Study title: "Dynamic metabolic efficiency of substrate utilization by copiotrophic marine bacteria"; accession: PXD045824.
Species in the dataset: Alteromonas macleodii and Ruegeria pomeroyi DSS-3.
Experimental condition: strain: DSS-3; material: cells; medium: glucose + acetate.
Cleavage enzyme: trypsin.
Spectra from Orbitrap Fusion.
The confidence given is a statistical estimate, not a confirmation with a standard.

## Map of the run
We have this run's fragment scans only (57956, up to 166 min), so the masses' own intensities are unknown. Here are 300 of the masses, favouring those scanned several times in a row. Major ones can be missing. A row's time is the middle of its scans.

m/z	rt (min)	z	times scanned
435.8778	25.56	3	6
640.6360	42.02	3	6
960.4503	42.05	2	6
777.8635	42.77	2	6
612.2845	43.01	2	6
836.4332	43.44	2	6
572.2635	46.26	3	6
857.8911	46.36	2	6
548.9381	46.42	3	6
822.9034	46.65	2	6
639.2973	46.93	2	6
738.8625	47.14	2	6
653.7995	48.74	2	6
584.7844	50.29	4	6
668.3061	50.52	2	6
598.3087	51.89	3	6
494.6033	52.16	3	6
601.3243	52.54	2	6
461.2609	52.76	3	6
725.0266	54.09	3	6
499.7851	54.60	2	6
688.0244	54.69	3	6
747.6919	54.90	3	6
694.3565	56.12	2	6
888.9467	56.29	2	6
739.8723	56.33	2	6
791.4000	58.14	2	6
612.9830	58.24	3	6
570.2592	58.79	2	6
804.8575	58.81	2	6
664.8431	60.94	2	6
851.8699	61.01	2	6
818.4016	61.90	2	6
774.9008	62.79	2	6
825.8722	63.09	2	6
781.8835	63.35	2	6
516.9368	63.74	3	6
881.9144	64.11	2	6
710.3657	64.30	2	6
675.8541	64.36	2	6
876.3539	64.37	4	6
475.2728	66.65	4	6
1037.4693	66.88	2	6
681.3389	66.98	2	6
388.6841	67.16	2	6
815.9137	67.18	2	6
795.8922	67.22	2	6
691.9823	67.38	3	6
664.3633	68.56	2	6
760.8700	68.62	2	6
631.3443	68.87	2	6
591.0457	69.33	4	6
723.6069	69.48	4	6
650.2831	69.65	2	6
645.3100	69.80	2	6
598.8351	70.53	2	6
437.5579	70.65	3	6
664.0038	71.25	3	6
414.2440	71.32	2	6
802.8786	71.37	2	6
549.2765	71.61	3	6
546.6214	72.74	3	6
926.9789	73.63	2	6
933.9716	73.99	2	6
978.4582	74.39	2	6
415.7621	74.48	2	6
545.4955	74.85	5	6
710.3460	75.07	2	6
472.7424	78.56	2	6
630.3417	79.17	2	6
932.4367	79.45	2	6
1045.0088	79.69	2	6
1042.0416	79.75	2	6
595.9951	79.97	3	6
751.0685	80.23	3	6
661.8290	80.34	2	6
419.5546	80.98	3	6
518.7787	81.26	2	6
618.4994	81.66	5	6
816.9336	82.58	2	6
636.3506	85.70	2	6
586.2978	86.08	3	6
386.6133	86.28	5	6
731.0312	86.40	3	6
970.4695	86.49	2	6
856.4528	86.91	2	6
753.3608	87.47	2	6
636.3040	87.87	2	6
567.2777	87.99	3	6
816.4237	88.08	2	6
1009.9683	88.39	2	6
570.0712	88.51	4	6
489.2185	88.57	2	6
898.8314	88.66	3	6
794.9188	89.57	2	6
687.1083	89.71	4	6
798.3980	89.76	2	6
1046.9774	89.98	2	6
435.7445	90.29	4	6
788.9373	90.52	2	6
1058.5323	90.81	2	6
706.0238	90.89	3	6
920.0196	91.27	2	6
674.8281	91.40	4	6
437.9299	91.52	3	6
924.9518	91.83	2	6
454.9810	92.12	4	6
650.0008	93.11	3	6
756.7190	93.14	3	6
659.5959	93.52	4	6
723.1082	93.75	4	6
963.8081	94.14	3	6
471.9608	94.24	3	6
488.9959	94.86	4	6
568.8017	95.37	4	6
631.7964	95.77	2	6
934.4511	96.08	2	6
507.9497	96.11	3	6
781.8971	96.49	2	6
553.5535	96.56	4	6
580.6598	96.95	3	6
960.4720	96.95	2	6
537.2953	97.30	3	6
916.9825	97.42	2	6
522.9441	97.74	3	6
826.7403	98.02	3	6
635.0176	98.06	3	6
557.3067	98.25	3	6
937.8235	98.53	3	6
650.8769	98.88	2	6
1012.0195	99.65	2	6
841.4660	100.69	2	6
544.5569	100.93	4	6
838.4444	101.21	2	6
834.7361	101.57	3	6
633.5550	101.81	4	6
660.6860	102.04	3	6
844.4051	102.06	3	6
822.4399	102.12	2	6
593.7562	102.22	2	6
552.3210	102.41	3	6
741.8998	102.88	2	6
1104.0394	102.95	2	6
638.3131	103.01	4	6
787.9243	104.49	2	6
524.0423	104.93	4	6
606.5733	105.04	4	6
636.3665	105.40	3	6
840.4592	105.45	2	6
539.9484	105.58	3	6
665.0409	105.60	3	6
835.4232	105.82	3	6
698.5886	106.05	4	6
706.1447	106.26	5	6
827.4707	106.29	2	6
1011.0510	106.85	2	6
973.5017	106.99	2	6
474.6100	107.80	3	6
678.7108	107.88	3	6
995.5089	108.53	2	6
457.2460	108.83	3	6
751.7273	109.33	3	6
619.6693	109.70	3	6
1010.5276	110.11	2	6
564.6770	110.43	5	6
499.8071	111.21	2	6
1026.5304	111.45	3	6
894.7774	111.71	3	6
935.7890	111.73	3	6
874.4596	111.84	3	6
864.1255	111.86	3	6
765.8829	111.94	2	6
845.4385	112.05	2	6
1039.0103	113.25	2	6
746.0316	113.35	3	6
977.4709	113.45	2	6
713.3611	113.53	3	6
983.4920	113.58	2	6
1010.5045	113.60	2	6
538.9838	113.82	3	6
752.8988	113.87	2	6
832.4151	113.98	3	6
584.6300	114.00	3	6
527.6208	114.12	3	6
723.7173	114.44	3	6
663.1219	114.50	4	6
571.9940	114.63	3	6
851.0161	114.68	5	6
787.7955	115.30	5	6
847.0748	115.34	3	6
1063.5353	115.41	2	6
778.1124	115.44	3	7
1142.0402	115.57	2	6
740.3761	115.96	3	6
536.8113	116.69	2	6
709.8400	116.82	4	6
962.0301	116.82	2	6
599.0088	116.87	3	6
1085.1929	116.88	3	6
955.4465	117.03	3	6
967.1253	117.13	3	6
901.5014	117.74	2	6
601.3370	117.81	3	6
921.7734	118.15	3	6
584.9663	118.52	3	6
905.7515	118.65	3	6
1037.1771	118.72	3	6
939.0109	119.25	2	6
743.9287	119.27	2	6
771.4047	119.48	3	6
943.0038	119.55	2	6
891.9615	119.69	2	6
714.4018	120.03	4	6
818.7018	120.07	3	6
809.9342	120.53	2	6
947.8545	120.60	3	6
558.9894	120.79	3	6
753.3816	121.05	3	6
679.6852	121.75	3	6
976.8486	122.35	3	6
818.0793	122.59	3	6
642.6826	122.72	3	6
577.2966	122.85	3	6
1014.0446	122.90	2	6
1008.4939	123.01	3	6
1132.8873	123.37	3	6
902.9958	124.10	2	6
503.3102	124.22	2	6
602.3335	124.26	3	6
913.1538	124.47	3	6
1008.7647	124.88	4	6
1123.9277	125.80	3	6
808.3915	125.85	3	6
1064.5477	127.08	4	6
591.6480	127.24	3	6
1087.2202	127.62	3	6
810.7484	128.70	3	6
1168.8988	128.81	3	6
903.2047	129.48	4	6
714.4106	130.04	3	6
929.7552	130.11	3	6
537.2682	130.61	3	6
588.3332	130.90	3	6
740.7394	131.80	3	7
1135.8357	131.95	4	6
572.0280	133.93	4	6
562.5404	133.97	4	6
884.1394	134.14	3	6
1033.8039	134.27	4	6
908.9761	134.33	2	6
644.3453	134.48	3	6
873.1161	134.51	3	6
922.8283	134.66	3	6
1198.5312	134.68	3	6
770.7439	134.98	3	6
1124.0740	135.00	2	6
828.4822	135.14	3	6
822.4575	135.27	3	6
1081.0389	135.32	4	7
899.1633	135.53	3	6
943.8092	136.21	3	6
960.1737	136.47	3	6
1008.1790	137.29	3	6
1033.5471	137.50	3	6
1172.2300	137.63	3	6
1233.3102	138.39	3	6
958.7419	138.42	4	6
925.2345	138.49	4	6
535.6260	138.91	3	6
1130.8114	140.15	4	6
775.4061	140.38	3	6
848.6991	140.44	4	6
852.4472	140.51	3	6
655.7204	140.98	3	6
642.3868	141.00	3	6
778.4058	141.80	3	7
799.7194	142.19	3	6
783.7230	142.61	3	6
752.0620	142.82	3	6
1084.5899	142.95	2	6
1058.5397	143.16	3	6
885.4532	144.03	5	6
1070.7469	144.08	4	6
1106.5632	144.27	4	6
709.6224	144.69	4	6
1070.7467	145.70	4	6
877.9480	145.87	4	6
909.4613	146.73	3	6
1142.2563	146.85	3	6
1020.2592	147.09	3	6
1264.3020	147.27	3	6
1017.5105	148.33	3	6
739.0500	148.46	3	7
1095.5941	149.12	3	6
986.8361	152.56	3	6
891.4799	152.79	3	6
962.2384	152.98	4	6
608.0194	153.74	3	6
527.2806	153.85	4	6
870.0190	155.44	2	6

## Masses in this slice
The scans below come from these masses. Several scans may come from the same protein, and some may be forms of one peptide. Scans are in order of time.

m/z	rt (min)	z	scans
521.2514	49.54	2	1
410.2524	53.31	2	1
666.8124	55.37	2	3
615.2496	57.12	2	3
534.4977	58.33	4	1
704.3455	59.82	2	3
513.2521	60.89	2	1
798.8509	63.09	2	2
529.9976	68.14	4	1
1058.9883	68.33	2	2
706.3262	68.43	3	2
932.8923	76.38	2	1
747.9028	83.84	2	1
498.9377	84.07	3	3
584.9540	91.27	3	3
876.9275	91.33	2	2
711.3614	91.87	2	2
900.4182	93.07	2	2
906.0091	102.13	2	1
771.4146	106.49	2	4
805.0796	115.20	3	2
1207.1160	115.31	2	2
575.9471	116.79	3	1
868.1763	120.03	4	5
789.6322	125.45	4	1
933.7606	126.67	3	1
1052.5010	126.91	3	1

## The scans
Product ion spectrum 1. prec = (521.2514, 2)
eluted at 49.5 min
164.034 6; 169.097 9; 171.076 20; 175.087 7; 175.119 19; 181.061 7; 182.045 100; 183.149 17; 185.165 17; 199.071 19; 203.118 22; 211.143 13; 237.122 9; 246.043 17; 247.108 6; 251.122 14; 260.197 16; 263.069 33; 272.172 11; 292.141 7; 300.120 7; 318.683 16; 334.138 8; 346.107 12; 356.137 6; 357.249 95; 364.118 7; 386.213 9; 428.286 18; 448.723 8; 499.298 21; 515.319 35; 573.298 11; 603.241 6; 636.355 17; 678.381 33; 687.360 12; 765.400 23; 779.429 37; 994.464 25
ID: DM[+15.9949]TYSAPLK
Reliability: 0.99
From: DNA-directed RNA polymerase subunit beta (rpoB, Q5LMQ5)
Fragment ions: 357.249 y3, 779.429 y7, 515.319 y5, 263.069 b2, 678.381 y6, 199.071 b2-64, 428.286 y4, 260.197 y2, 346.107 b3-18, 364.118 b3, 300.120 b3-64

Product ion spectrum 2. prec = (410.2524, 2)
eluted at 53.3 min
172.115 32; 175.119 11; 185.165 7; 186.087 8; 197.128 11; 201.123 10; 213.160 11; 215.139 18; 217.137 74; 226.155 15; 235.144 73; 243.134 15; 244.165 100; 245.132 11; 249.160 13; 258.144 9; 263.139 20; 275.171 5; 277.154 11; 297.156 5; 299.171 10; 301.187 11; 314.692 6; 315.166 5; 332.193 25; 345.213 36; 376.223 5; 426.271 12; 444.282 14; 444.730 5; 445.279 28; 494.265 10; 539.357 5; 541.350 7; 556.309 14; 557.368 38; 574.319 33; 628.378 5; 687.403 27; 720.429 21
ID: VYIVTPK
Reliability: 0.99
From: Iron-sulfur-binding protein, RdxA/RdxB/FixG family (SPO3522, Q5LMP1)
Fragment ions: 244.165 y2, 235.144 a2, 557.368 y5, 345.213 y3, 720.429 y6, 263.139 b2, 226.155 y2-18, 444.282 y4, 249.160 YI-28 internal, 426.271 y4-18, 213.160 IV internal, 277.154 YI internal, 201.123 VT internal, 185.165 IV-28 internal, 539.357 y5-18, 376.223 b3
Likely also present: MLELGQK, 2+, precursor 409.73. Ions: 245.132 b2, 275.171 y2, 332.193 y3, 445.279 y4, 574.319 y5, 687.403 y6

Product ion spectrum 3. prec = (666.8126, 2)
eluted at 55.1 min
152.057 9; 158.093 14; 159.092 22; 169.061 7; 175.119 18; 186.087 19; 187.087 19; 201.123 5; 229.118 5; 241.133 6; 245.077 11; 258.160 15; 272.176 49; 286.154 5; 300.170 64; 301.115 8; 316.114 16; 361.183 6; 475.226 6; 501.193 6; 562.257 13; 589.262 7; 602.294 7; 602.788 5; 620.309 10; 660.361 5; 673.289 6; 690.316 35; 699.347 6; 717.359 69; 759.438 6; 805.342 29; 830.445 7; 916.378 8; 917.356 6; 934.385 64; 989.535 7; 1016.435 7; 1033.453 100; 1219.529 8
ID: IWVEDQSNGER
Reliability: 0.99
From: Iron-sulfur-binding protein, RdxA/RdxB/FixG family (SPO3522, Q5LMP1)
Fragment ions: 1033.453 y9, 934.385 y8, 300.170 b2, 272.176 a2, 690.316 y6, 805.342 y7, 159.092 Imm-W, 175.119 y1, 258.160 WV-28 internal, 158.093 y1-17, 562.257 y5, 245.077 ED internal, 1219.529 y10, 916.378 y8-18, 1016.435 y9-17, 475.226 y4, 673.289 y6-17, 917.356 y8-17, 361.183 y3, 229.118 VE internal, 286.154 WV internal, 201.123 VE-28 internal
Likely also present: NADEALPPASMSK, 2+, precursor 665.82. Ions: 186.087 b2, 301.115 b3, 501.193 b5, 620.309 y6, 717.359 y7, 830.445 y8

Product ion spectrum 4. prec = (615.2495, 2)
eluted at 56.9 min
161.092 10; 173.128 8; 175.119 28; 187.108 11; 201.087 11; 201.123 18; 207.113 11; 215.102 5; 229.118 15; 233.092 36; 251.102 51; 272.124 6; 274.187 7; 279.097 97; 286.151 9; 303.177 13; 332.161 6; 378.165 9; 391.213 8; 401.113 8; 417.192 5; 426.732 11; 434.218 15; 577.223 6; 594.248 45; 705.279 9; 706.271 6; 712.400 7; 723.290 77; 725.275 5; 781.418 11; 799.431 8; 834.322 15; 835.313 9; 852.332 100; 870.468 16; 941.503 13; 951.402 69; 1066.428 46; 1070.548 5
ID: YDVEEC[+57.0215]MQR
Reliability: 0.99
From: DNA-directed RNA polymerase subunit beta (rpoB, Q5LMQ5)
Fragment ions: 852.332 y6, 279.097 b2, 723.290 y5, 951.402 y7, 251.102 a2, 1066.428 y8, 594.248 y4, 175.119 y1, 201.123 VE-28 internal, 834.322 y6-18, 434.218 y3, 229.118 VE internal, 303.177 y2, 187.108 DV-28 internal, 286.151 y2-17, 378.165 b3, 835.313 y6-17, 705.279 y5-18, 706.271 y5-17, 577.223 y4-17, 417.192 y3-17, 215.102 DV internal

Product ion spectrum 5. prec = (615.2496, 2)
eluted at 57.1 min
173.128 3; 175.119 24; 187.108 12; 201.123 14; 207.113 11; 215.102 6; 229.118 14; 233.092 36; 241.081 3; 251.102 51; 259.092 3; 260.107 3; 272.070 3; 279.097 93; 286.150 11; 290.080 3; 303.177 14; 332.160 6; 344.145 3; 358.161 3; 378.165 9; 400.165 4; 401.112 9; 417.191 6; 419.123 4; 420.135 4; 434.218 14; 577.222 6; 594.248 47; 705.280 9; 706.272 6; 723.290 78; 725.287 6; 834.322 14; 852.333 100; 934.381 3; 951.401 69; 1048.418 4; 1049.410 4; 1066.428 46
Same precursor as scan 4 and at about the same time. The peaks in common include scan 4's y1, y2, y3, y4, y5, y6, y7 and y8.
ID: YDVEEC[+57.0215]MQR
Reliability: 0.99
From: DNA-directed RNA polymerase subunit beta (rpoB, Q5LMQ5)
Fragment ions: 852.333 y6, 279.097 b2, 723.290 y5, 951.401 y7, 251.102 a2, 594.248 y4, 1066.428 y8, 175.119 y1, 434.218 y3, 834.322 y6-18, 201.123 VE-28 internal, 303.177 y2, 229.118 VE internal, 187.108 DV-28 internal, 286.150 y2-17, 401.112 EEC[+57.0215]-18 internal, 705.280 y5-18, 378.165 b3, 417.191 y3-17, 215.102 DV internal, 577.222 y4-17, 419.123 EEC[+57.0215] internal, 1049.410 y8-17, 1048.418 y8-18, 420.135 C[+57.0215]MQ internal, 259.092 EE internal, 344.145 DVE internal, 290.080 EC[+57.0215] internal, 272.070 EC[+57.0215]-18 internal, 260.107 MQ internal, 934.381 y7-17, 358.161 VEE internal, 241.081 EE-18 internal

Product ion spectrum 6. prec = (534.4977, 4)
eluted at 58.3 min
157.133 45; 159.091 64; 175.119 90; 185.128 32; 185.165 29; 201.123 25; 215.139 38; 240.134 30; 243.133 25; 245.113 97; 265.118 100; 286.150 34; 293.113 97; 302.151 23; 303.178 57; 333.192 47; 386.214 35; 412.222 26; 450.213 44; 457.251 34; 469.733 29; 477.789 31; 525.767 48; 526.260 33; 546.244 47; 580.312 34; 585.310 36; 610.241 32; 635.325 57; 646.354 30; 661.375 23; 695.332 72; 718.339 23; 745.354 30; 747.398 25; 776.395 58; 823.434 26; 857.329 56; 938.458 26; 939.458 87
ID: YELEKPKYDVEEC[+57.0215]M[+15.9949]QR with an M+2 precursor
Reliability: 0.85
From: DNA-directed RNA polymerase subunit beta (rpoB, Q5LMQ5)
Fragment ions: 265.118 a2, 293.113 b2, 175.119 y1, 303.178 y2, 546.244 y4-64, 450.213 y3, 386.214 y3-64, 286.150 y2-17, 610.241 y4

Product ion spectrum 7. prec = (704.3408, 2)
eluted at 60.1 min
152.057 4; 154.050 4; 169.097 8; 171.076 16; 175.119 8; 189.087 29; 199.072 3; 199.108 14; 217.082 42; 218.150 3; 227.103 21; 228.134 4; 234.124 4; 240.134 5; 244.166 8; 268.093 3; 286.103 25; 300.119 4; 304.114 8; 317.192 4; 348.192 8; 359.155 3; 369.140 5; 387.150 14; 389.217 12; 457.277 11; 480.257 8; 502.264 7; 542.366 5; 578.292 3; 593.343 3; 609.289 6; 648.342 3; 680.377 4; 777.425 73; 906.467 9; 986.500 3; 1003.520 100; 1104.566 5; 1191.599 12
ID: SESTPEPSLYAAR
Reliability: 0.99
From: Iron-sulfur-binding protein, RdxA/RdxB/FixG family (SPO3522, Q5LMP1)
Fragment ions: 1003.520 y9, 777.425 y7, 217.082 b2, 189.087 a2, 286.103 b3-18, 227.103 PE internal, 199.108 TP internal, 387.150 b4-18, 389.217 y7(2+), 1191.599 y11, 906.467 y8, 175.119 y1, 304.114 b3, 348.192 LYA internal, 480.257 y4, 502.264 y9(2+), 1104.566 y10, 680.377 y6, 317.192 y3, 593.343 y5, 199.072 b2-18, 986.500 y9-17

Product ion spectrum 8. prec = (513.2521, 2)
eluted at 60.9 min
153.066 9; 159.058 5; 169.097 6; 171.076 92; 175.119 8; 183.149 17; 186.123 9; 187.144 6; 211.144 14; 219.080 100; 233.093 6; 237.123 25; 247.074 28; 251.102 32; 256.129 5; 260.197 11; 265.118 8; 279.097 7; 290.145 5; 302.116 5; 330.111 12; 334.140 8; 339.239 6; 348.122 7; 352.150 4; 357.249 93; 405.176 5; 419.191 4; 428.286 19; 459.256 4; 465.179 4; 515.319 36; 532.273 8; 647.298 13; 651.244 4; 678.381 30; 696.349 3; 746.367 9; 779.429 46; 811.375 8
Relative to scan 1, the neutral mass is about 16.00 Da lighter. The peaks in common include scan 1's y2, y3, y4, y5, y6 and y7. Moved by the same mass: scan 1's b2 to 247.074, b3 to 348.122.
ID: DMTYSAPLK
Reliability: 0.99
From: DNA-directed RNA polymerase subunit beta (rpoB, Q5LMQ5)
Fragment ions: 219.080 a2, 357.249 y3, 779.429 y7, 515.319 y5, 251.102 YS internal, 678.381 y6, 247.074 b2, 237.123 TY-28 internal, 428.286 y4, 183.149 PL-28 internal, 211.144 PL internal, 330.111 b3-18, 260.197 y2, 265.118 TY internal, 334.140 TYS-18 internal, 348.122 b3, 339.239 y3-18, 169.097 AP internal, 233.093 MT internal, 256.129 SAP internal, 651.244 b6-18, 352.150 TYS internal
Likely also present: DYVDIEDR, 2+, precursor 512.73. Ions: 175.119 y1, 279.097 b2, 290.145 y2, 419.191 y3, 532.273 y4, 647.298 y5, 746.367 y6

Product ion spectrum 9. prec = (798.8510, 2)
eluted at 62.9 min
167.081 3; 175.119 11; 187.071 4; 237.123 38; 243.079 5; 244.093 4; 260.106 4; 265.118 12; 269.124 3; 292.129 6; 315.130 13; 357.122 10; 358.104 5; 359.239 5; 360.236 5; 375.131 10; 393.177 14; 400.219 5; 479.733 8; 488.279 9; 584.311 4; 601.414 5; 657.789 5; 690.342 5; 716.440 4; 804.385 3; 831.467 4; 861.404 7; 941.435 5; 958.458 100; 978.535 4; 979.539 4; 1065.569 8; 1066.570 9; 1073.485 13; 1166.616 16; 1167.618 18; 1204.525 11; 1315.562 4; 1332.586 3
ID: TYQMDPGNSDEALR
Reliability: 0.99
From: Delta-aminolevulinic acid dehydratase (hemB, Q5LRP9)
Fragment ions: 958.458 y9, 237.123 a2, 393.177 b3, 1073.485 y10, 265.118 b2, 1204.525 y11, 175.119 y1, 375.131 QMD internal, 488.279 y4, 479.733 y9(2+), 861.404 y8, 292.129 YQ internal, 941.435 y9-17, 690.342 y6, 359.239 y3, 657.789 y12-18(2+), 260.106 QM internal, 1315.562 y12-17, 1332.586 y12, 269.124 PGN internal, 804.385 y7
Likely also present: ADAGITSFDDLKGKR, 2+, precursor 797.41. Ions: 187.071 b2, 315.130 b4, 360.236 y3, 601.414 y5, 716.440 y6, 831.467 y7, 978.535 y8, 1065.569 y9, 1166.616 y10

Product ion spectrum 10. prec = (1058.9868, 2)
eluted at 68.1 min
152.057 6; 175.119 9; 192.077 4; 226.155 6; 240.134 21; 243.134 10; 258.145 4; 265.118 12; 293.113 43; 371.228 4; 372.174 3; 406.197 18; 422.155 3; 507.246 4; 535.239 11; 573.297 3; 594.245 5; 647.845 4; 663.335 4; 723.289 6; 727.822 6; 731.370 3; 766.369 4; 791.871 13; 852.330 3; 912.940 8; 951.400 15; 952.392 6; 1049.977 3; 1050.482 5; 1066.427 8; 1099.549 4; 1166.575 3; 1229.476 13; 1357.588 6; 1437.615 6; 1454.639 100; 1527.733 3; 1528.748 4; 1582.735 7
Against scan 5, the neutral mass is about 887.47 Da heavier. The peaks in common include scan 5's y1, y4, y5, y6, y7 and y8. Moved by the same mass: scan 5's b2 to 1166.575 (b9 here).
ID: YELEKPKYDVEEC[+57.0215]MQR
Reliability: 0.99
From: DNA-directed RNA polymerase subunit beta (rpoB, Q5LMQ5)
Fragment ions: 1454.639 y11, 293.113 b2, 240.134 EK-18 internal, 406.197 b3, 951.400 y7, 791.871 y12(2+), 265.118 a2, 535.239 b4, 243.134 EL internal, 175.119 y1, 1066.427 y8, 912.940 y14(2+), 1582.735 y12, 727.822 y11(2+), 723.289 y5, 226.155 KP internal, 1357.588 y10, 1437.615 y11-17, 594.245 y4, 1050.482 parent-17(2+), 507.246 a4, 371.228 LEK internal, 258.145 EK internal, 663.335 b5, 1049.977 parent-18(2+), 852.330 y6, 372.174 ELE internal, 1166.575 b9

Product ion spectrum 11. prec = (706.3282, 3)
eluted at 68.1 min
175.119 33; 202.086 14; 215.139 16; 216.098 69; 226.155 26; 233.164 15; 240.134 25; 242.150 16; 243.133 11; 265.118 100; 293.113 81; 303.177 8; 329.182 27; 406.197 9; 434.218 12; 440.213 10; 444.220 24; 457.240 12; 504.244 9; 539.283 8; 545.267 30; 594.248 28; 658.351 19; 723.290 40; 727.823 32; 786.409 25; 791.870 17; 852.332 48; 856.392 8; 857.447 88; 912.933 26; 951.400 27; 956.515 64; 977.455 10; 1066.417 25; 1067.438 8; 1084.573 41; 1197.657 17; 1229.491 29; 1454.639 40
The same neutral mass as scan 10, in a different charge state and at about the same time. Recurring here: scan 10's y4, y5, y6, y7, y11, y11(2+), y12(2+) and y14(2+).
ID: YELEKPKYDVEEC[+57.0215]MQR
Reliability: 0.99
From: DNA-directed RNA polymerase subunit beta (rpoB, Q5LMQ5)
Fragment ions: 265.118 a2, 293.113 b2, 852.332 y6, 723.290 y5, 1454.639 y11, 175.119 y1, 727.823 y11(2+), 1229.491 y9, 594.248 y4, 951.400 y7, 226.155 KP internal, 912.933 y14(2+), 791.870 y12(2+), 215.139 EL-28 internal, 434.218 y3, 243.133 EL internal, 977.455 y15(2+), 504.244 PKYD internal, 406.197 b3, 303.177 y2, 856.392 y13(2+)
Likely also present: TNLQVAQITGPDR, 2+, precursor 706.88. Ions: 216.098 b2, 329.182 b3, 444.220 y4, 457.240 b4, 545.267 y5, 658.351 y6, 786.409 y7, 857.447 y8, 956.515 y9, 1084.573 y10, 1197.657 y11

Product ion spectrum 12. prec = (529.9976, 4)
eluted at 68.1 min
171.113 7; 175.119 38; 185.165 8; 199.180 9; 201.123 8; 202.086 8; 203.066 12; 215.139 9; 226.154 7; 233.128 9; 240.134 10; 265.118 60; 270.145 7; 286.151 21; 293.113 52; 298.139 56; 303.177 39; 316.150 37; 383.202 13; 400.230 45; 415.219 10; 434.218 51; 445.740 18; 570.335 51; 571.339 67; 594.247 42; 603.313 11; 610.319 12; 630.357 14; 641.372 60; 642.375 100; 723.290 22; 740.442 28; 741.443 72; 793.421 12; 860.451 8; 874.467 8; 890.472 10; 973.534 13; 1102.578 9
The same neutral mass as scan 11, at another charge and at about the same time. Shared peaks include scan 11's b2, y1, y2, y3, y4 and y5.
ID: YELEKPKYDVEEC[+57.0215]MQR
Reliability: 0.90
From: DNA-directed RNA polymerase subunit beta (rpoB, Q5LMQ5)
Fragment ions: 265.118 a2, 293.113 b2, 434.218 y3, 594.247 y4, 303.177 y2, 175.119 y1, 723.290 y5, 286.151 y2-17, 603.313 PKYDV internal

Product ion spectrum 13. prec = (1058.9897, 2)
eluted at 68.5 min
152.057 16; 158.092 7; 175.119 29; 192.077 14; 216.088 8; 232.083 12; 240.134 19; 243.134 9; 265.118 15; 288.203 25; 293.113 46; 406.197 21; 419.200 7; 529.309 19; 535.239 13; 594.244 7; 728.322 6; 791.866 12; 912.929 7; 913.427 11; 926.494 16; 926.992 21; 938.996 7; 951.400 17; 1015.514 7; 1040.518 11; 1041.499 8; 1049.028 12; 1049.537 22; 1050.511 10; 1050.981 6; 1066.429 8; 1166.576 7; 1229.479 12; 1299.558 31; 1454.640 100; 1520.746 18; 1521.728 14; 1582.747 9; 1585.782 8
The same neutral mass as scan 11, in a different charge state and at about the same time. Shared peaks include scan 11's b2, b3, y1, y4, y7, y11, y12(2+) and y14(2+).
ID: YELEKPKYDVEEC[+57.0215]MQR
Reliability: 0.99
From: DNA-directed RNA polymerase subunit beta (rpoB, Q5LMQ5)
Fragment ions: 1454.640 y11, 293.113 b2, 175.119 y1, 406.197 b3, 951.400 y7, 265.118 a2, 535.239 b4, 791.866 y12(2+), 913.427 y14(2+) 13C, 1582.747 y12, 243.134 EL internal, 1066.429 y8, 158.092 y1-17, 912.929 y14(2+), 594.244 y4, 1166.576 b9

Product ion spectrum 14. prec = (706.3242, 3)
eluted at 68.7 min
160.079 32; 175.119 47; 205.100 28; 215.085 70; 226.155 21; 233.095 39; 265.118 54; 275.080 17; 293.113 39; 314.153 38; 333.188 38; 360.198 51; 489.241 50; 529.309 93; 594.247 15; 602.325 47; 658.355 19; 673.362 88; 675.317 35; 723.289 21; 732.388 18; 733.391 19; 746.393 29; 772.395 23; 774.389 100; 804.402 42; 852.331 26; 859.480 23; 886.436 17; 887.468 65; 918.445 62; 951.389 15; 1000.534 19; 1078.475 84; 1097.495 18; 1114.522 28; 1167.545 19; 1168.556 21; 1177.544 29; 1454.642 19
Same neutral mass as scan 10, in a different charge state. The peaks in common include scan 10's b2, y1, y4, y5, y6, y7 and y11.
ID: YELEKPKYDVEEC[+57.0215]MQR
Reliability: 0.90
From: DNA-directed RNA polymerase subunit beta (rpoB, Q5LMQ5)
Fragment ions: 265.118 a2, 175.119 y1, 293.113 b2, 852.331 y6, 723.289 y5, 1454.642 y11, 594.247 y4, 951.389 y7
Likely also present: MTVC[+57.0215]NMAIEGGAR, 2+, precursor 705.32. Ions: 233.095 b2, 360.198 y4, 489.241 y5, 602.325 y6, 673.362 y7, 804.402 y8, 918.445 y9, 1078.475 y10, 1177.544 y11

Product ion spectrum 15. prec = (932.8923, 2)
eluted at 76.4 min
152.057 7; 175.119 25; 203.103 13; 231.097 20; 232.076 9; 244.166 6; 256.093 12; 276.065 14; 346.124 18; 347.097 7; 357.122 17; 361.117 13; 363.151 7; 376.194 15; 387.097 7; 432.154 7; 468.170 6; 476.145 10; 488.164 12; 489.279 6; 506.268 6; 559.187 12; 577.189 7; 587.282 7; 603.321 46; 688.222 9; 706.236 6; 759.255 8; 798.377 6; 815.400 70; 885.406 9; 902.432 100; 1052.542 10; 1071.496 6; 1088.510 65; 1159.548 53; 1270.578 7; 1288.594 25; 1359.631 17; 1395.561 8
ID: TEDC[+57.0215]AEAWSPDNLSNR
Reliability: 0.99
From: Delta-aminolevulinic acid dehydratase (hemB, Q5LRP9)
Fragment ions: 902.432 y8, 815.400 y7, 1088.510 y9, 1159.548 y10, 603.321 y5, 1288.594 y11, 175.119 y1, 231.097 b2, 346.124 b3, 1359.631 y12, 376.194 y3, 276.065 DC[+57.0215] internal, 203.103 a2, 361.117 C[+57.0215]AE internal, 559.187 b5-18, 476.145 EDC[+57.0215]A internal, 688.222 b6-18, 885.406 y8-17, 232.076 C[+57.0215]A internal, 759.255 b7-18, 432.154 C[+57.0215]AEA internal, 1270.578 y11-18, 577.189 b5, 706.236 b6, 489.279 y4, 798.377 y7-17

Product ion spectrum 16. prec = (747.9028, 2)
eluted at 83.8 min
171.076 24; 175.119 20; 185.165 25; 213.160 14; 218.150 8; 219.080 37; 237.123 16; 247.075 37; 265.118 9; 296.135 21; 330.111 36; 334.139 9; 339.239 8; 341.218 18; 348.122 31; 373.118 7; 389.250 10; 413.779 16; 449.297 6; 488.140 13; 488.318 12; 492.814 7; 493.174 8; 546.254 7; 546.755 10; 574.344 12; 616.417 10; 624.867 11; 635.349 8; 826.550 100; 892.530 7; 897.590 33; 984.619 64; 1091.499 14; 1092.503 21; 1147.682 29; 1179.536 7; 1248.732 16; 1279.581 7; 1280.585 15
Relative to scan 8, this peptide measures about 469.30 Da heavier. Shared peaks include that scan's b2 and b3. Shifted by that mass: scan 8's y3 to 826.550 (y7 here), y4 to 897.590 (y8 here), y5 to 984.619 (y9 here), y6 to 1147.682 (y10 here), y7 to 1248.732 (y11 here).
ID: DMTYSAPLKVTLR
Reliability: 0.99
From: DNA-directed RNA polymerase subunit beta (rpoB, Q5LMQ5)
Fragment ions: 826.550 y7, 984.619 y9, 219.080 a2, 247.075 b2, 330.111 b3-18, 897.590 y8, 348.122 b3, 1147.682 y10, 175.119 y1, 237.123 TY-28 internal, 1248.732 y11, 413.779 y7(2+), 574.344 y10(2+), 488.318 y4, 624.867 y11(2+), 616.417 y5, 389.250 y3, 265.118 TY internal, 493.174 b4-18, 339.239 PLK internal, 492.814 y9(2+), 449.297 y8(2+)

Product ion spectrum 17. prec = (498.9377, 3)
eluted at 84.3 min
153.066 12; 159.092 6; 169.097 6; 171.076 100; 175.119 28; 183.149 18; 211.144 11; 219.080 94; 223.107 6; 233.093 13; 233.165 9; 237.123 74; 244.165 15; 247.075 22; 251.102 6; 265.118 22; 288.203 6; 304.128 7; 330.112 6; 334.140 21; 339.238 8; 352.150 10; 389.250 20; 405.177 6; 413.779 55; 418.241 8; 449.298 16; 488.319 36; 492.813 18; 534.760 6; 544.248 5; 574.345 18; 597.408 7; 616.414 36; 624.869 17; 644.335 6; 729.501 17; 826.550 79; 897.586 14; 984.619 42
The same neutral mass as scan 16, in a different charge state and at about the same time. Shared peaks include scan 16's y7, y7(2+), y8, y8(2+), y9, y9(2+), y10(2+) and y11(2+).
ID: DMTYSAPLKVTLR
Reliability: 0.99
From: DNA-directed RNA polymerase subunit beta (rpoB, Q5LMQ5)
Fragment ions: 219.080 a2, 826.550 y7, 237.123 TY-28 internal, 413.779 y7(2+), 984.619 y9, 488.319 y4, 616.414 y5, 175.119 y1, 265.118 TY internal, 247.075 b2, 334.140 TYS-18 internal, 389.250 y3, 574.345 y10(2+), 183.149 PL-28 internal, 492.813 y9(2+), 729.501 y6, 624.869 y11(2+), 449.298 y8(2+), 897.586 y8, 233.093 YS-18 internal, 211.144 PL internal, 352.150 TYS internal, 339.238 PLK internal, 330.112 b3-18, 169.097 AP internal, 288.203 y2, 251.102 YS internal, 223.107 YS-28 internal

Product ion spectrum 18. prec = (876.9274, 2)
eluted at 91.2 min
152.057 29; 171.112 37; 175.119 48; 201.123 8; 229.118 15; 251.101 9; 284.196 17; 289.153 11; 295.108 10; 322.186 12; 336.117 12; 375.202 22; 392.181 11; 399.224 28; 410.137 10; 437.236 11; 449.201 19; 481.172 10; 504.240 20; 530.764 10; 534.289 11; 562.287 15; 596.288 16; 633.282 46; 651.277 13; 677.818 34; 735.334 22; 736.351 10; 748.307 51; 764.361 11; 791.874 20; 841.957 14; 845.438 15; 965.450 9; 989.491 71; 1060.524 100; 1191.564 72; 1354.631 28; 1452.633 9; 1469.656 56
ID: GLIDYMALKDEEAER
Reliability: 0.99
From: Iron-sulfur-binding protein, RdxA/RdxB/FixG family (SPO3522, Q5LMP1)
Fragment ions: 1060.524 y9, 1191.564 y10, 989.491 y8, 1469.656 y12, 748.307 y6, 175.119 y1, 633.282 y5, 171.112 b2, 677.818 y11(2+), 399.224 b4, 1354.631 y11, 735.334 y12(2+), 375.202 y3, 791.874 y13(2+), 504.240 y4, 284.196 b3, 596.288 y10(2+), 562.287 b5, 229.118 ID internal, 764.361 b7, 534.289 a5, 392.181 IDY internal, 410.137 DYM internal, 530.764 y9(2+), 481.172 DYMA internal, 295.108 YM internal, 1452.633 y12-17, 201.123 ID-28 internal

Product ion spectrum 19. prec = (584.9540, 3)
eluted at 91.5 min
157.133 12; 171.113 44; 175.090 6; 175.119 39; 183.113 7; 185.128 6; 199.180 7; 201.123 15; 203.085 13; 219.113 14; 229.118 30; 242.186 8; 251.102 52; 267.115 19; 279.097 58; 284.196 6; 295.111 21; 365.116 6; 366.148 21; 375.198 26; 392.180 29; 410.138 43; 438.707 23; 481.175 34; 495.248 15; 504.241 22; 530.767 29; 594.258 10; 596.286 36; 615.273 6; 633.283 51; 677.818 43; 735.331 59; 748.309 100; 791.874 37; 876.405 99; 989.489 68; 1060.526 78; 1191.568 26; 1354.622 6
The same neutral mass as scan 18, in a different charge state and at about the same time. The peaks in common include that scan's y9, y9(2+), y10, y10(2+), y11, y11(2+), y12(2+) and y13(2+).
ID: GLIDYMALKDEEAER
Reliability: 0.99
From: Iron-sulfur-binding protein, RdxA/RdxB/FixG family (SPO3522, Q5LMP1)
Fragment ions: 748.309 y6, 876.405 y7, 1060.526 y9, 989.489 y8, 735.331 y12(2+), 279.097 DY internal, 251.102 DY-28 internal, 633.283 y5, 171.113 b2, 410.138 DYM internal, 677.818 y11(2+), 175.119 y1, 791.874 y13(2+), 596.286 y10(2+), 481.175 DYMA internal, 229.118 ID internal, 392.180 IDY internal, 530.767 y9(2+), 1191.568 y10, 375.198 y3, 438.707 y7(2+), 504.241 y4, 366.148 y6-17(2+), 295.111 YM internal, 267.115 YM-28 internal, 201.123 ID-28 internal, 495.248 y8(2+), 203.085 MA internal, 157.133 AL-28 internal, 242.186 LK internal, 284.196 b3, 615.273 y5-18, 1354.622 y11, 185.128 AL internal, 175.090 MA-28 internal

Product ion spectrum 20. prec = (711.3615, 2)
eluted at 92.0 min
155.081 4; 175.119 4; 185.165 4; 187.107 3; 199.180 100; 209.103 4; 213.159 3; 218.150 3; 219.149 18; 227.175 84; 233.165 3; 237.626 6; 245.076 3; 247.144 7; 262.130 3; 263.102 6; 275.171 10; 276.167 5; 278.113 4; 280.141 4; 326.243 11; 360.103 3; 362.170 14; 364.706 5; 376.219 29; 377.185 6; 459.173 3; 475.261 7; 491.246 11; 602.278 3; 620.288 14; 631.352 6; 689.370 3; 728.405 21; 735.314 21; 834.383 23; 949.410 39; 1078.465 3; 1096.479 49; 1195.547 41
ID: LIVFDVDEDTGAK
Reliability: 0.99
From: DNA-directed RNA polymerase subunit beta (rpoB, Q5LMQ5)
Fragment ions: 199.180 a2, 227.175 b2, 1096.479 y10, 1195.547 y11, 949.410 y9, 376.219 y4, 834.383 y8, 735.314 y7, 219.149 VF-28 internal, 620.288 y6, 362.170 VFD internal, 491.246 y5, 326.243 b3, 275.171 y3, 247.144 VF internal, 263.102 FD internal, 185.165 IV-28 internal, 213.159 IV internal, 602.278 y6-18, 218.150 y2, 1078.465 y10-18, 245.076 DE internal, 360.103 DED internal, 459.173 DVDE internal

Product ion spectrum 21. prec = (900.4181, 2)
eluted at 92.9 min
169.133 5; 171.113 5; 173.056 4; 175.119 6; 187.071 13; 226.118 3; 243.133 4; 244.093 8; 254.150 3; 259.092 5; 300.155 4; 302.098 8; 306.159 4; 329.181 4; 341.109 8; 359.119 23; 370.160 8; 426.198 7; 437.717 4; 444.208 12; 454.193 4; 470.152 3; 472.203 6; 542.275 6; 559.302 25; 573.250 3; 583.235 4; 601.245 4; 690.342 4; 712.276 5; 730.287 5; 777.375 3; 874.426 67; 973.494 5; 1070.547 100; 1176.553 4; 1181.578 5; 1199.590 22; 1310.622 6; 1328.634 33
ID: DGEGIEEPVPSMPGVMR
Reliability: 0.99
From: Delta-aminolevulinic acid dehydratase (hemB, Q5LRP9)
Fragment ions: 1070.547 y10, 874.426 y8, 1328.634 y12, 559.302 y5, 359.119 b4, 1199.590 y11, 187.071 GE internal, 444.208 a5, 302.098 b3, 341.109 b4-18, 244.093 GEG internal, 175.119 y1, 1310.622 y12-18, 542.275 y5-17, 472.203 b5, 259.092 EE internal, 171.113 GI internal, 973.494 y9, 712.276 b7-18, 1181.578 y11-18, 730.287 b7, 173.056 b2, 454.193 b5-18, 437.717 y8(2+), 601.245 b6, 583.235 b6-18, 300.155 EGI internal, 690.342 y6, 306.159 y2, 243.133 IE internal, 573.250 a6, 254.150 PGV internal, 777.375 y7

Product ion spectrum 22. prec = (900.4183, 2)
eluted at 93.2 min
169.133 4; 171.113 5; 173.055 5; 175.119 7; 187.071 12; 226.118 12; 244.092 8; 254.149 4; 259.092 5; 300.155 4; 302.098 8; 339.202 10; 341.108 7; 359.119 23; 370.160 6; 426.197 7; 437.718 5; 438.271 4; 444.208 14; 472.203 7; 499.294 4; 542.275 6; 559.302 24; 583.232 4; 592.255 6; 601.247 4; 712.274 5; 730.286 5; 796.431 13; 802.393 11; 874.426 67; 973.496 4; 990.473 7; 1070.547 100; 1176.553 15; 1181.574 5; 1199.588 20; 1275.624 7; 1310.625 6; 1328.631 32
The same precursor as scan 21 and at about the same time. The peaks in common include scan 21's y1, y5, y8, y8(2+), y9, y10, y11 and y12.
ID: DGEGIEEPVPSMPGVMR
Reliability: 0.99
From: Delta-aminolevulinic acid dehydratase (hemB, Q5LRP9)
Fragment ions: 1070.547 y10, 874.426 y8, 1328.631 y12, 559.302 y5, 359.119 b4, 1199.588 y11, 444.208 a5, 187.071 GE internal, 302.098 b3, 244.092 GEG internal, 341.108 b4-18, 472.203 b5, 175.119 y1, 542.275 y5-17, 1310.625 y12-18, 171.113 GI internal, 259.092 EE internal, 712.274 b7-18, 173.055 b2, 437.718 y8(2+), 730.286 b7, 1181.574 y11-18, 583.232 b6-18, 254.149 PGV internal, 601.247 b6, 300.155 EGI internal, 973.496 y9

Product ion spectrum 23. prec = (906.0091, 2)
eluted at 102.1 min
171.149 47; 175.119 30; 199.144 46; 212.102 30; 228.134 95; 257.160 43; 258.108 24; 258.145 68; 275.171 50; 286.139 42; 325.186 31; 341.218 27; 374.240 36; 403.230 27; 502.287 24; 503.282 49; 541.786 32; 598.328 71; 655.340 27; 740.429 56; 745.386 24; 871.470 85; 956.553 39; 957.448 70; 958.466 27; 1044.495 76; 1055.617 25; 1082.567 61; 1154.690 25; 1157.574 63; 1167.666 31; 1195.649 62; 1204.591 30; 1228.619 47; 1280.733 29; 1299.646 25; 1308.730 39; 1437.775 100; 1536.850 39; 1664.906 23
ID: IREVLEMPNLIEVQK
Reliability: 0.99
From: DNA-directed RNA polymerase subunit beta (rpoB, Q5LMQ5)
Fragment ions: 1437.775 b12, 228.134 NL internal, 871.470 b7, 598.328 b10(2+), 258.145 y2-17, 1195.649 b10, 1082.567 b9, 740.429 b6, 275.171 y2, 503.282 y4, 257.160 y2-18, 1308.730 b11, 1536.850 b13, 374.240 y3, 541.786 b9(2+), 325.186 PNL internal, 212.102 PN internal, 1280.733 a11, 341.218 NLI internal, 1664.906 b14
Likely also present: LGDLNAALSPDALEDAAR, 2+, precursor 906.46. Ions: 175.119 y1, 286.139 b3, 655.340 b7, 745.386 y7, 1044.495 y10, 1157.574 y11, 1228.619 y12, 1299.646 y13

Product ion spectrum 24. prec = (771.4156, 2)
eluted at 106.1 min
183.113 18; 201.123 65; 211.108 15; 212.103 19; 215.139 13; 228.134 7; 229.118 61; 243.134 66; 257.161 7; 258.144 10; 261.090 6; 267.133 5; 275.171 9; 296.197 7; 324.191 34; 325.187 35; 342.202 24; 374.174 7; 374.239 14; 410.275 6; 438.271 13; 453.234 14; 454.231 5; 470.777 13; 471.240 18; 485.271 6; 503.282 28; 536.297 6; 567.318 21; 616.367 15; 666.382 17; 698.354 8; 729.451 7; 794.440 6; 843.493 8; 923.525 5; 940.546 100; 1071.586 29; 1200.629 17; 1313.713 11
Compared with scan 23, this peptide measures about 269.19 Da lighter. The peaks in common include that scan's y2, y3 and y4. Moved by the same mass: scan 23's b6 to 471.240 (b4 here).
ID: EVLEMPNLIEVQK
Reliability: 0.99
From: DNA-directed RNA polymerase subunit beta (rpoB, Q5LMQ5)
Fragment ions: 940.546 y8, 243.134 LE internal, 201.123 a2, 229.118 b2, 325.187 PNL internal, 324.191 b3-18, 1071.586 y9, 503.282 y4, 342.202 b3, 212.103 PN internal, 471.240 b4, 1200.629 y10, 666.382 PNLIEV internal, 211.108 b2-18, 616.367 y5, 453.234 b4-18, 374.239 y3, 215.139 LE-28 internal, 470.777 y8(2+), 438.271 PNLI internal, 1313.713 y11, 258.144 y2-17, 275.171 y2, 843.493 y7, 729.451 y6, 257.161 y2-18, 228.134 NL internal, 374.174 LEM internal, 536.297 y9(2+), 261.090 EM internal, 485.271 y4-18, 923.525 y8-17

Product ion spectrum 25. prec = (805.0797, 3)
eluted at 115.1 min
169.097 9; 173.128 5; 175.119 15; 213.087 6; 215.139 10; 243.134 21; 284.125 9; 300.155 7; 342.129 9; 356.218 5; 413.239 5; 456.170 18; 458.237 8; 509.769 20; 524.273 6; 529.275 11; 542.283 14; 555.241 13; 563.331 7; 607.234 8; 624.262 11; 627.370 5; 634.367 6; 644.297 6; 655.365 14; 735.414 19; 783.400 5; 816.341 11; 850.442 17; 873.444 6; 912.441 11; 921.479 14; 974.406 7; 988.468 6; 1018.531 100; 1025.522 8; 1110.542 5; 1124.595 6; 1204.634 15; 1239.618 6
ID: IELEGLPDENVSVPADTAFLQR
Reliability: 0.99
From: Iron-sulfur-binding protein, RdxA/RdxB/FixG family (SPO3522, Q5LMP1)
Fragment ions: 1018.531 y9, 243.134 b2, 509.769 y9(2+), 735.414 y6, 456.170 PDEN internal, 850.442 y7, 1204.634 y11, 175.119 y1, 655.365 b6, 921.479 y8, 542.283 b5, 555.241 PDENV internal, 215.139 a2, 342.129 PDE internal, 284.125 PAD internal, 169.097 PA internal, 563.331 y4, 300.155 LEG internal, 213.087 PD internal, 634.367 y5, 524.273 b5-18, 627.370 a6, 413.239 LEGL internal, 356.218 b3
Likely also present: GERPTLEEIVDKIGPFTSASDGTGDDAGPER, 4+, precursor 804.89. Ions: 458.237 y4, 529.275 y5, 644.297 y6, 783.400 b7, 912.441 b8, 1025.522 b9, 1124.595 b10, 1239.618 b11

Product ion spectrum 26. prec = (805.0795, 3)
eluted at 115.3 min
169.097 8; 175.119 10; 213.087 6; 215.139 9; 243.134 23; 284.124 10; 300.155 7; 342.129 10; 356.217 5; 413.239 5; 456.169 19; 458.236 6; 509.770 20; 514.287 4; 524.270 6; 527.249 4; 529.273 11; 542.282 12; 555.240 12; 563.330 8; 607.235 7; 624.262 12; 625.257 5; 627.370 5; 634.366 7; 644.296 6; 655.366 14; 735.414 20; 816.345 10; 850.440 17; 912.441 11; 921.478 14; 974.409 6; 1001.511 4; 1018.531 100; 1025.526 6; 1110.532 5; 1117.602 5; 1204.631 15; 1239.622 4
Same precursor as scan 25 and at about the same time. Recurring here: that scan's y4, y5, y6, y7, y8, y9, y9(2+) and y11.
ID: IELEGLPDENVSVPADTAFLQR
Reliability: 0.99
From: Iron-sulfur-binding protein, RdxA/RdxB/FixG family (SPO3522, Q5LMP1)
Fragment ions: 1018.531 y9, 243.134 b2, 735.414 y6, 509.770 y9(2+), 456.169 PDEN internal, 850.440 y7, 1204.631 y11, 921.478 y8, 655.366 b6, 542.282 b5, 555.240 PDENV internal, 284.124 PAD internal, 342.129 PDE internal, 175.119 y1, 215.139 a2, 563.330 y4, 169.097 PA internal, 300.155 LEG internal, 634.366 y5, 213.087 PD internal, 524.270 b5-18, 356.217 b3, 627.370 a6, 1117.602 y10, 413.239 LEGL internal, 1110.532 b10, 514.287 a5, 1001.511 y9-17
Likely also present: GERPTLEEIVDKIGPFTSASDGTGDDAGPER, 4+, precursor 804.89. Ions: 458.236 y4, 529.273 y5, 644.296 y6, 816.345 y8, 912.441 b8, 1025.526 b9, 1239.622 b11

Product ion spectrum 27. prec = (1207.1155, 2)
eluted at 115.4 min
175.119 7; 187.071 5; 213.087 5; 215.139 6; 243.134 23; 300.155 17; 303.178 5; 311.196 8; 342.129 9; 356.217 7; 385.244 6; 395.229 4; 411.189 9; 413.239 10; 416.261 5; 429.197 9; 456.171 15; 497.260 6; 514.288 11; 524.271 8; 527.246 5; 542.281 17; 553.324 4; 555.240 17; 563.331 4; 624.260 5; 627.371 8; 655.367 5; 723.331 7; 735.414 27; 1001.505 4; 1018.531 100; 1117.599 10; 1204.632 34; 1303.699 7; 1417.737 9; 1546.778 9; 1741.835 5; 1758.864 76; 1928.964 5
Same neutral mass as scan 26, in a different charge state and at about the same time. The peaks in common include that scan's b5, b6, y1, y4, y6, y9, y10 and y11.
ID: IELEGLPDENVSVPADTAFLQR
Reliability: 0.99
From: Iron-sulfur-binding protein, RdxA/RdxB/FixG family (SPO3522, Q5LMP1)
Fragment ions: 1018.531 y9, 1758.864 y16, 1204.632 y11, 735.414 y6, 243.134 b2, 542.281 b5, 555.240 PDENV internal, 300.155 LEG internal, 456.171 PDEN internal, 514.288 a5, 413.239 LEGL internal, 1117.599 y10, 1417.737 y13, 1546.778 y14, 429.197 ELEG internal, 342.129 PDE internal, 627.371 a6, 524.271 b5-18, 1303.699 y12, 356.217 b3, 175.119 y1, 215.139 a2, 213.087 PD internal, 1741.835 y16-17, 1928.964 y18, 416.261 y3, 187.071 EG internal, 303.178 y2, 655.367 b6, 1001.505 y9-17, 563.331 y4

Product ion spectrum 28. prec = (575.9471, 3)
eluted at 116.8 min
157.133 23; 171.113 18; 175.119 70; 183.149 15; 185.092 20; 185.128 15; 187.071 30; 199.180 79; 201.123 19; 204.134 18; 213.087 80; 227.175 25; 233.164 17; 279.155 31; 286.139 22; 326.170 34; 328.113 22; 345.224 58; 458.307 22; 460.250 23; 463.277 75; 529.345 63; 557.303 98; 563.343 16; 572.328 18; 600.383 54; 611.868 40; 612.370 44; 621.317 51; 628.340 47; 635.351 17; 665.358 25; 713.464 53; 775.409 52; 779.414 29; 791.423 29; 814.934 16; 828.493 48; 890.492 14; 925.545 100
ID: AGC[+57.0215]DGILTYFAPDVAR
Reliability: 0.90
From: Delta-aminolevulinic acid dehydratase (hemB, Q5LRP9)
Fragment ions: 557.303 y5, 175.119 y1, 345.224 y3, 775.409 y7, 628.340 y6, 279.155 y5(2+), 460.250 y4, 286.139 DGI internal

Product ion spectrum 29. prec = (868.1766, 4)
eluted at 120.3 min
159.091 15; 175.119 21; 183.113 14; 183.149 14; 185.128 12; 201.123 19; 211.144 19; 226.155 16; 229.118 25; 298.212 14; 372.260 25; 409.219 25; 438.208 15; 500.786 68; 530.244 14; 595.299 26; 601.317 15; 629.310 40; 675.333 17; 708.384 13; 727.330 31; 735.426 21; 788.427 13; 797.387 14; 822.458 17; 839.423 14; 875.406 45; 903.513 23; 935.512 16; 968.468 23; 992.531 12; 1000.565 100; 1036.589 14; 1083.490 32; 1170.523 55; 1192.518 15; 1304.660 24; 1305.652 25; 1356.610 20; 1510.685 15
ID: SVKDIKEQDVFMGDMPLMTPNGTFIVNGTER
Reliability: 0.60
From: DNA-directed RNA polymerase subunit beta (rpoB, Q5LMQ5), if the peptide is right
Fragment ions: 595.299 y11-18(2+), 1305.652 y12 13C, 1304.660 y12, 175.119 y1, 788.427 y7

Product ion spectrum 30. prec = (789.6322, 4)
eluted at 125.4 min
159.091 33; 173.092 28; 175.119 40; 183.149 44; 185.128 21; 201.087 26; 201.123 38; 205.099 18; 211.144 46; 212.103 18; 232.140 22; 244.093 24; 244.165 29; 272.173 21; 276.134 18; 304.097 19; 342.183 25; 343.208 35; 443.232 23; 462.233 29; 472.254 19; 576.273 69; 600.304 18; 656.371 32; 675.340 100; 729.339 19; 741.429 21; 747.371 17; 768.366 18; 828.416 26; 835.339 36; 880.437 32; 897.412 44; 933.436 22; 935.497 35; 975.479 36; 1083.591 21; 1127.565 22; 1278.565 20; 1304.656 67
ID: DIKEQDVFMGDMPLMTPNGTFIVNGTER
Reliability: 0.90
From: DNA-directed RNA polymerase subunit beta (rpoB, Q5LMQ5)
Fragment ions: 675.340 y6, 576.273 y5, 1304.656 y12, 175.119 y1, 201.123 a2, 975.479 b8, 935.497 y8, 462.233 y4, 828.416 b7, 342.183 MPL internal, 443.232 PLMT internal, 1278.565 b11, 304.097 MGD internal, 729.339 b6

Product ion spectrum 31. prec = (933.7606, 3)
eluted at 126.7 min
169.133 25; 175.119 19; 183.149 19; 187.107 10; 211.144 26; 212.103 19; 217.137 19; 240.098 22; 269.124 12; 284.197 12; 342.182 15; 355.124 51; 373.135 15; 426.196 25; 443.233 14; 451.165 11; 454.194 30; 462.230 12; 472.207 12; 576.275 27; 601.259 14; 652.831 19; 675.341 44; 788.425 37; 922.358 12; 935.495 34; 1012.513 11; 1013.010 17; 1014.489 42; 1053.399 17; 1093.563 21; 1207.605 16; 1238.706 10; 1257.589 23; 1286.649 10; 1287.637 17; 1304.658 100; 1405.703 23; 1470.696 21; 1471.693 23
Against scan 30, the neutral mass is about 356.24 Da lighter. Recurring here: that scan's y1, y4, y5, y6, y8 and y12.
ID: EQDVFMGDMPLMTPNGTFIVNGTER
Reliability: 0.99
From: DNA-directed RNA polymerase subunit beta (rpoB, Q5LMQ5)
Fragment ions: 1304.658 y12, 355.124 b3-18, 675.341 y6, 788.425 y7, 935.495 y8, 454.194 b4-18, 576.275 y5, 211.144 PL internal, 1405.703 y13, 240.098 b2-18, 1093.563 y10, 212.103 PN internal, 175.119 y1, 183.149 PL-28 internal, 652.831 y12(2+), 1053.399 b9, 1287.637 y12-17, 1207.605 y11, 373.135 b3, 342.182 MPL internal, 601.259 b5-18, 443.233 PLMT internal, 922.358 b8, 472.207 b4, 462.230 y4, 269.124 PNG internal, 451.165 FMGD internal, 1286.649 y12-18

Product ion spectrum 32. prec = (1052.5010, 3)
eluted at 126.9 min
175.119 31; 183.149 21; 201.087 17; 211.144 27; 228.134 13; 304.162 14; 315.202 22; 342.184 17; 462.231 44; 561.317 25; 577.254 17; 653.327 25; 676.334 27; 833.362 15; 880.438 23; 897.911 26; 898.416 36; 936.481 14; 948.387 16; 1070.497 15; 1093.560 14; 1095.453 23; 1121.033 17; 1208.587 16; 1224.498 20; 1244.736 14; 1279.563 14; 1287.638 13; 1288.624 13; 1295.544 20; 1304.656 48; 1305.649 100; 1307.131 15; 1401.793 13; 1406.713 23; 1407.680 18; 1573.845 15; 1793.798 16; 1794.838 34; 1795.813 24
The same neutral mass as scan 30, at another charge. The peaks in common include scan 30's y1, y4 and y12.
ID: DIKEQDVFMGDMPLMTPNGTFIVNGTER
Reliability: 0.60
From: DNA-directed RNA polymerase subunit beta (rpoB, Q5LMQ5), if the peptide is right
Fragment ions: 1304.656 y12, 462.231 y4, 175.119 y1, 304.162 y2, 1093.560 y10, 1287.638 y12-17

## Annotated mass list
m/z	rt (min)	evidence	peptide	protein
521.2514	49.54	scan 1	DM[+15.9949]TYSAPLK	rpoB
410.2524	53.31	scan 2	VYIVTPK	Iron-sulfur-binding protein, RdxA/RdxB/FixG family (Q5LMP1)
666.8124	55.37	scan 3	IWVEDQSNGER	Iron-sulfur-binding protein, RdxA/RdxB/FixG family (Q5LMP1)
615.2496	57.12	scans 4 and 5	YDVEEC[+57.0215]MQR	rpoB
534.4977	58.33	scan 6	YELEKPKYDVEEC[+57.0215]M[+15.9949]QR with an M+2 precursor	rpoB
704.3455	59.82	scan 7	SESTPEPSLYAAR	Iron-sulfur-binding protein, RdxA/RdxB/FixG family (Q5LMP1)
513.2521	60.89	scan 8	DMTYSAPLK	rpoB
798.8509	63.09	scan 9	TYQMDPGNSDEALR	hemB
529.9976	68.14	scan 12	YELEKPKYDVEEC[+57.0215]MQR	rpoB
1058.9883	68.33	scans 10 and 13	YELEKPKYDVEEC[+57.0215]MQR	rpoB
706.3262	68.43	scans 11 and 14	YELEKPKYDVEEC[+57.0215]MQR	rpoB
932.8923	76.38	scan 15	TEDC[+57.0215]AEAWSPDNLSNR	hemB
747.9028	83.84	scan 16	DMTYSAPLKVTLR	rpoB
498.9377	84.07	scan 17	DMTYSAPLKVTLR	rpoB
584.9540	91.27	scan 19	GLIDYMALKDEEAER	Iron-sulfur-binding protein, RdxA/RdxB/FixG family (Q5LMP1)
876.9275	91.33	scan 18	GLIDYMALKDEEAER	Iron-sulfur-binding protein, RdxA/RdxB/FixG family (Q5LMP1)
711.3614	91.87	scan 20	LIVFDVDEDTGAK	rpoB
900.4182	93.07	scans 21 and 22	DGEGIEEPVPSMPGVMR	hemB
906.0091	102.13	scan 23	IREVLEMPNLIEVQK	rpoB
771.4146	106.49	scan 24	EVLEMPNLIEVQK	rpoB
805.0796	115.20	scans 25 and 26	IELEGLPDENVSVPADTAFLQR	Iron-sulfur-binding protein, RdxA/RdxB/FixG family (Q5LMP1)
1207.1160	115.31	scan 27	IELEGLPDENVSVPADTAFLQR	Iron-sulfur-binding protein, RdxA/RdxB/FixG family (Q5LMP1)
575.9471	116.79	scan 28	AGC[+57.0215]DGILTYFAPDVAR	hemB
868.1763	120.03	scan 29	SVKDIKEQDVFMGDMPLMTPNGTFIVNGTER (uncertain)	rpoB, if the peptide is right
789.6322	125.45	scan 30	DIKEQDVFMGDMPLMTPNGTFIVNGTER	rpoB
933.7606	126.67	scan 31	EQDVFMGDMPLMTPNGTFIVNGTER	rpoB
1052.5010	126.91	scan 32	DIKEQDVFMGDMPLMTPNGTFIVNGTER (uncertain)	rpoB, if the peptide is right

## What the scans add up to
- Scans 1, 4, 5, 6, 8, 10, 11, 12, 13, 14, 16, 17, 20, 23, 24, 30 and 31: 9 peptides of DNA-directed RNA polymerase subunit beta (rpoB, Q5LMQ5). These scans cover residues 18-32, 77-118 and 122-149 of its 1378 residues. Scans 29 and 32 may belong here too.
- Scans 2, 3, 7, 18, 19, 25, 26 and 27: 5 peptides of Iron-sulfur-binding protein, RdxA/RdxB/FixG family (SPO3522, Q5LMP1). These scans cover residues 2-14, 306-320, 411-439 and 453-463 of its 475 residues.
- Scans 9, 15, 21, 22 and 28: 4 peptides of Delta-aminolevulinic acid dehydratase (hemB, Q5LRP9). These scans cover residues 44-60, 93-108, 227-240 and 313-328 of its 332 residues.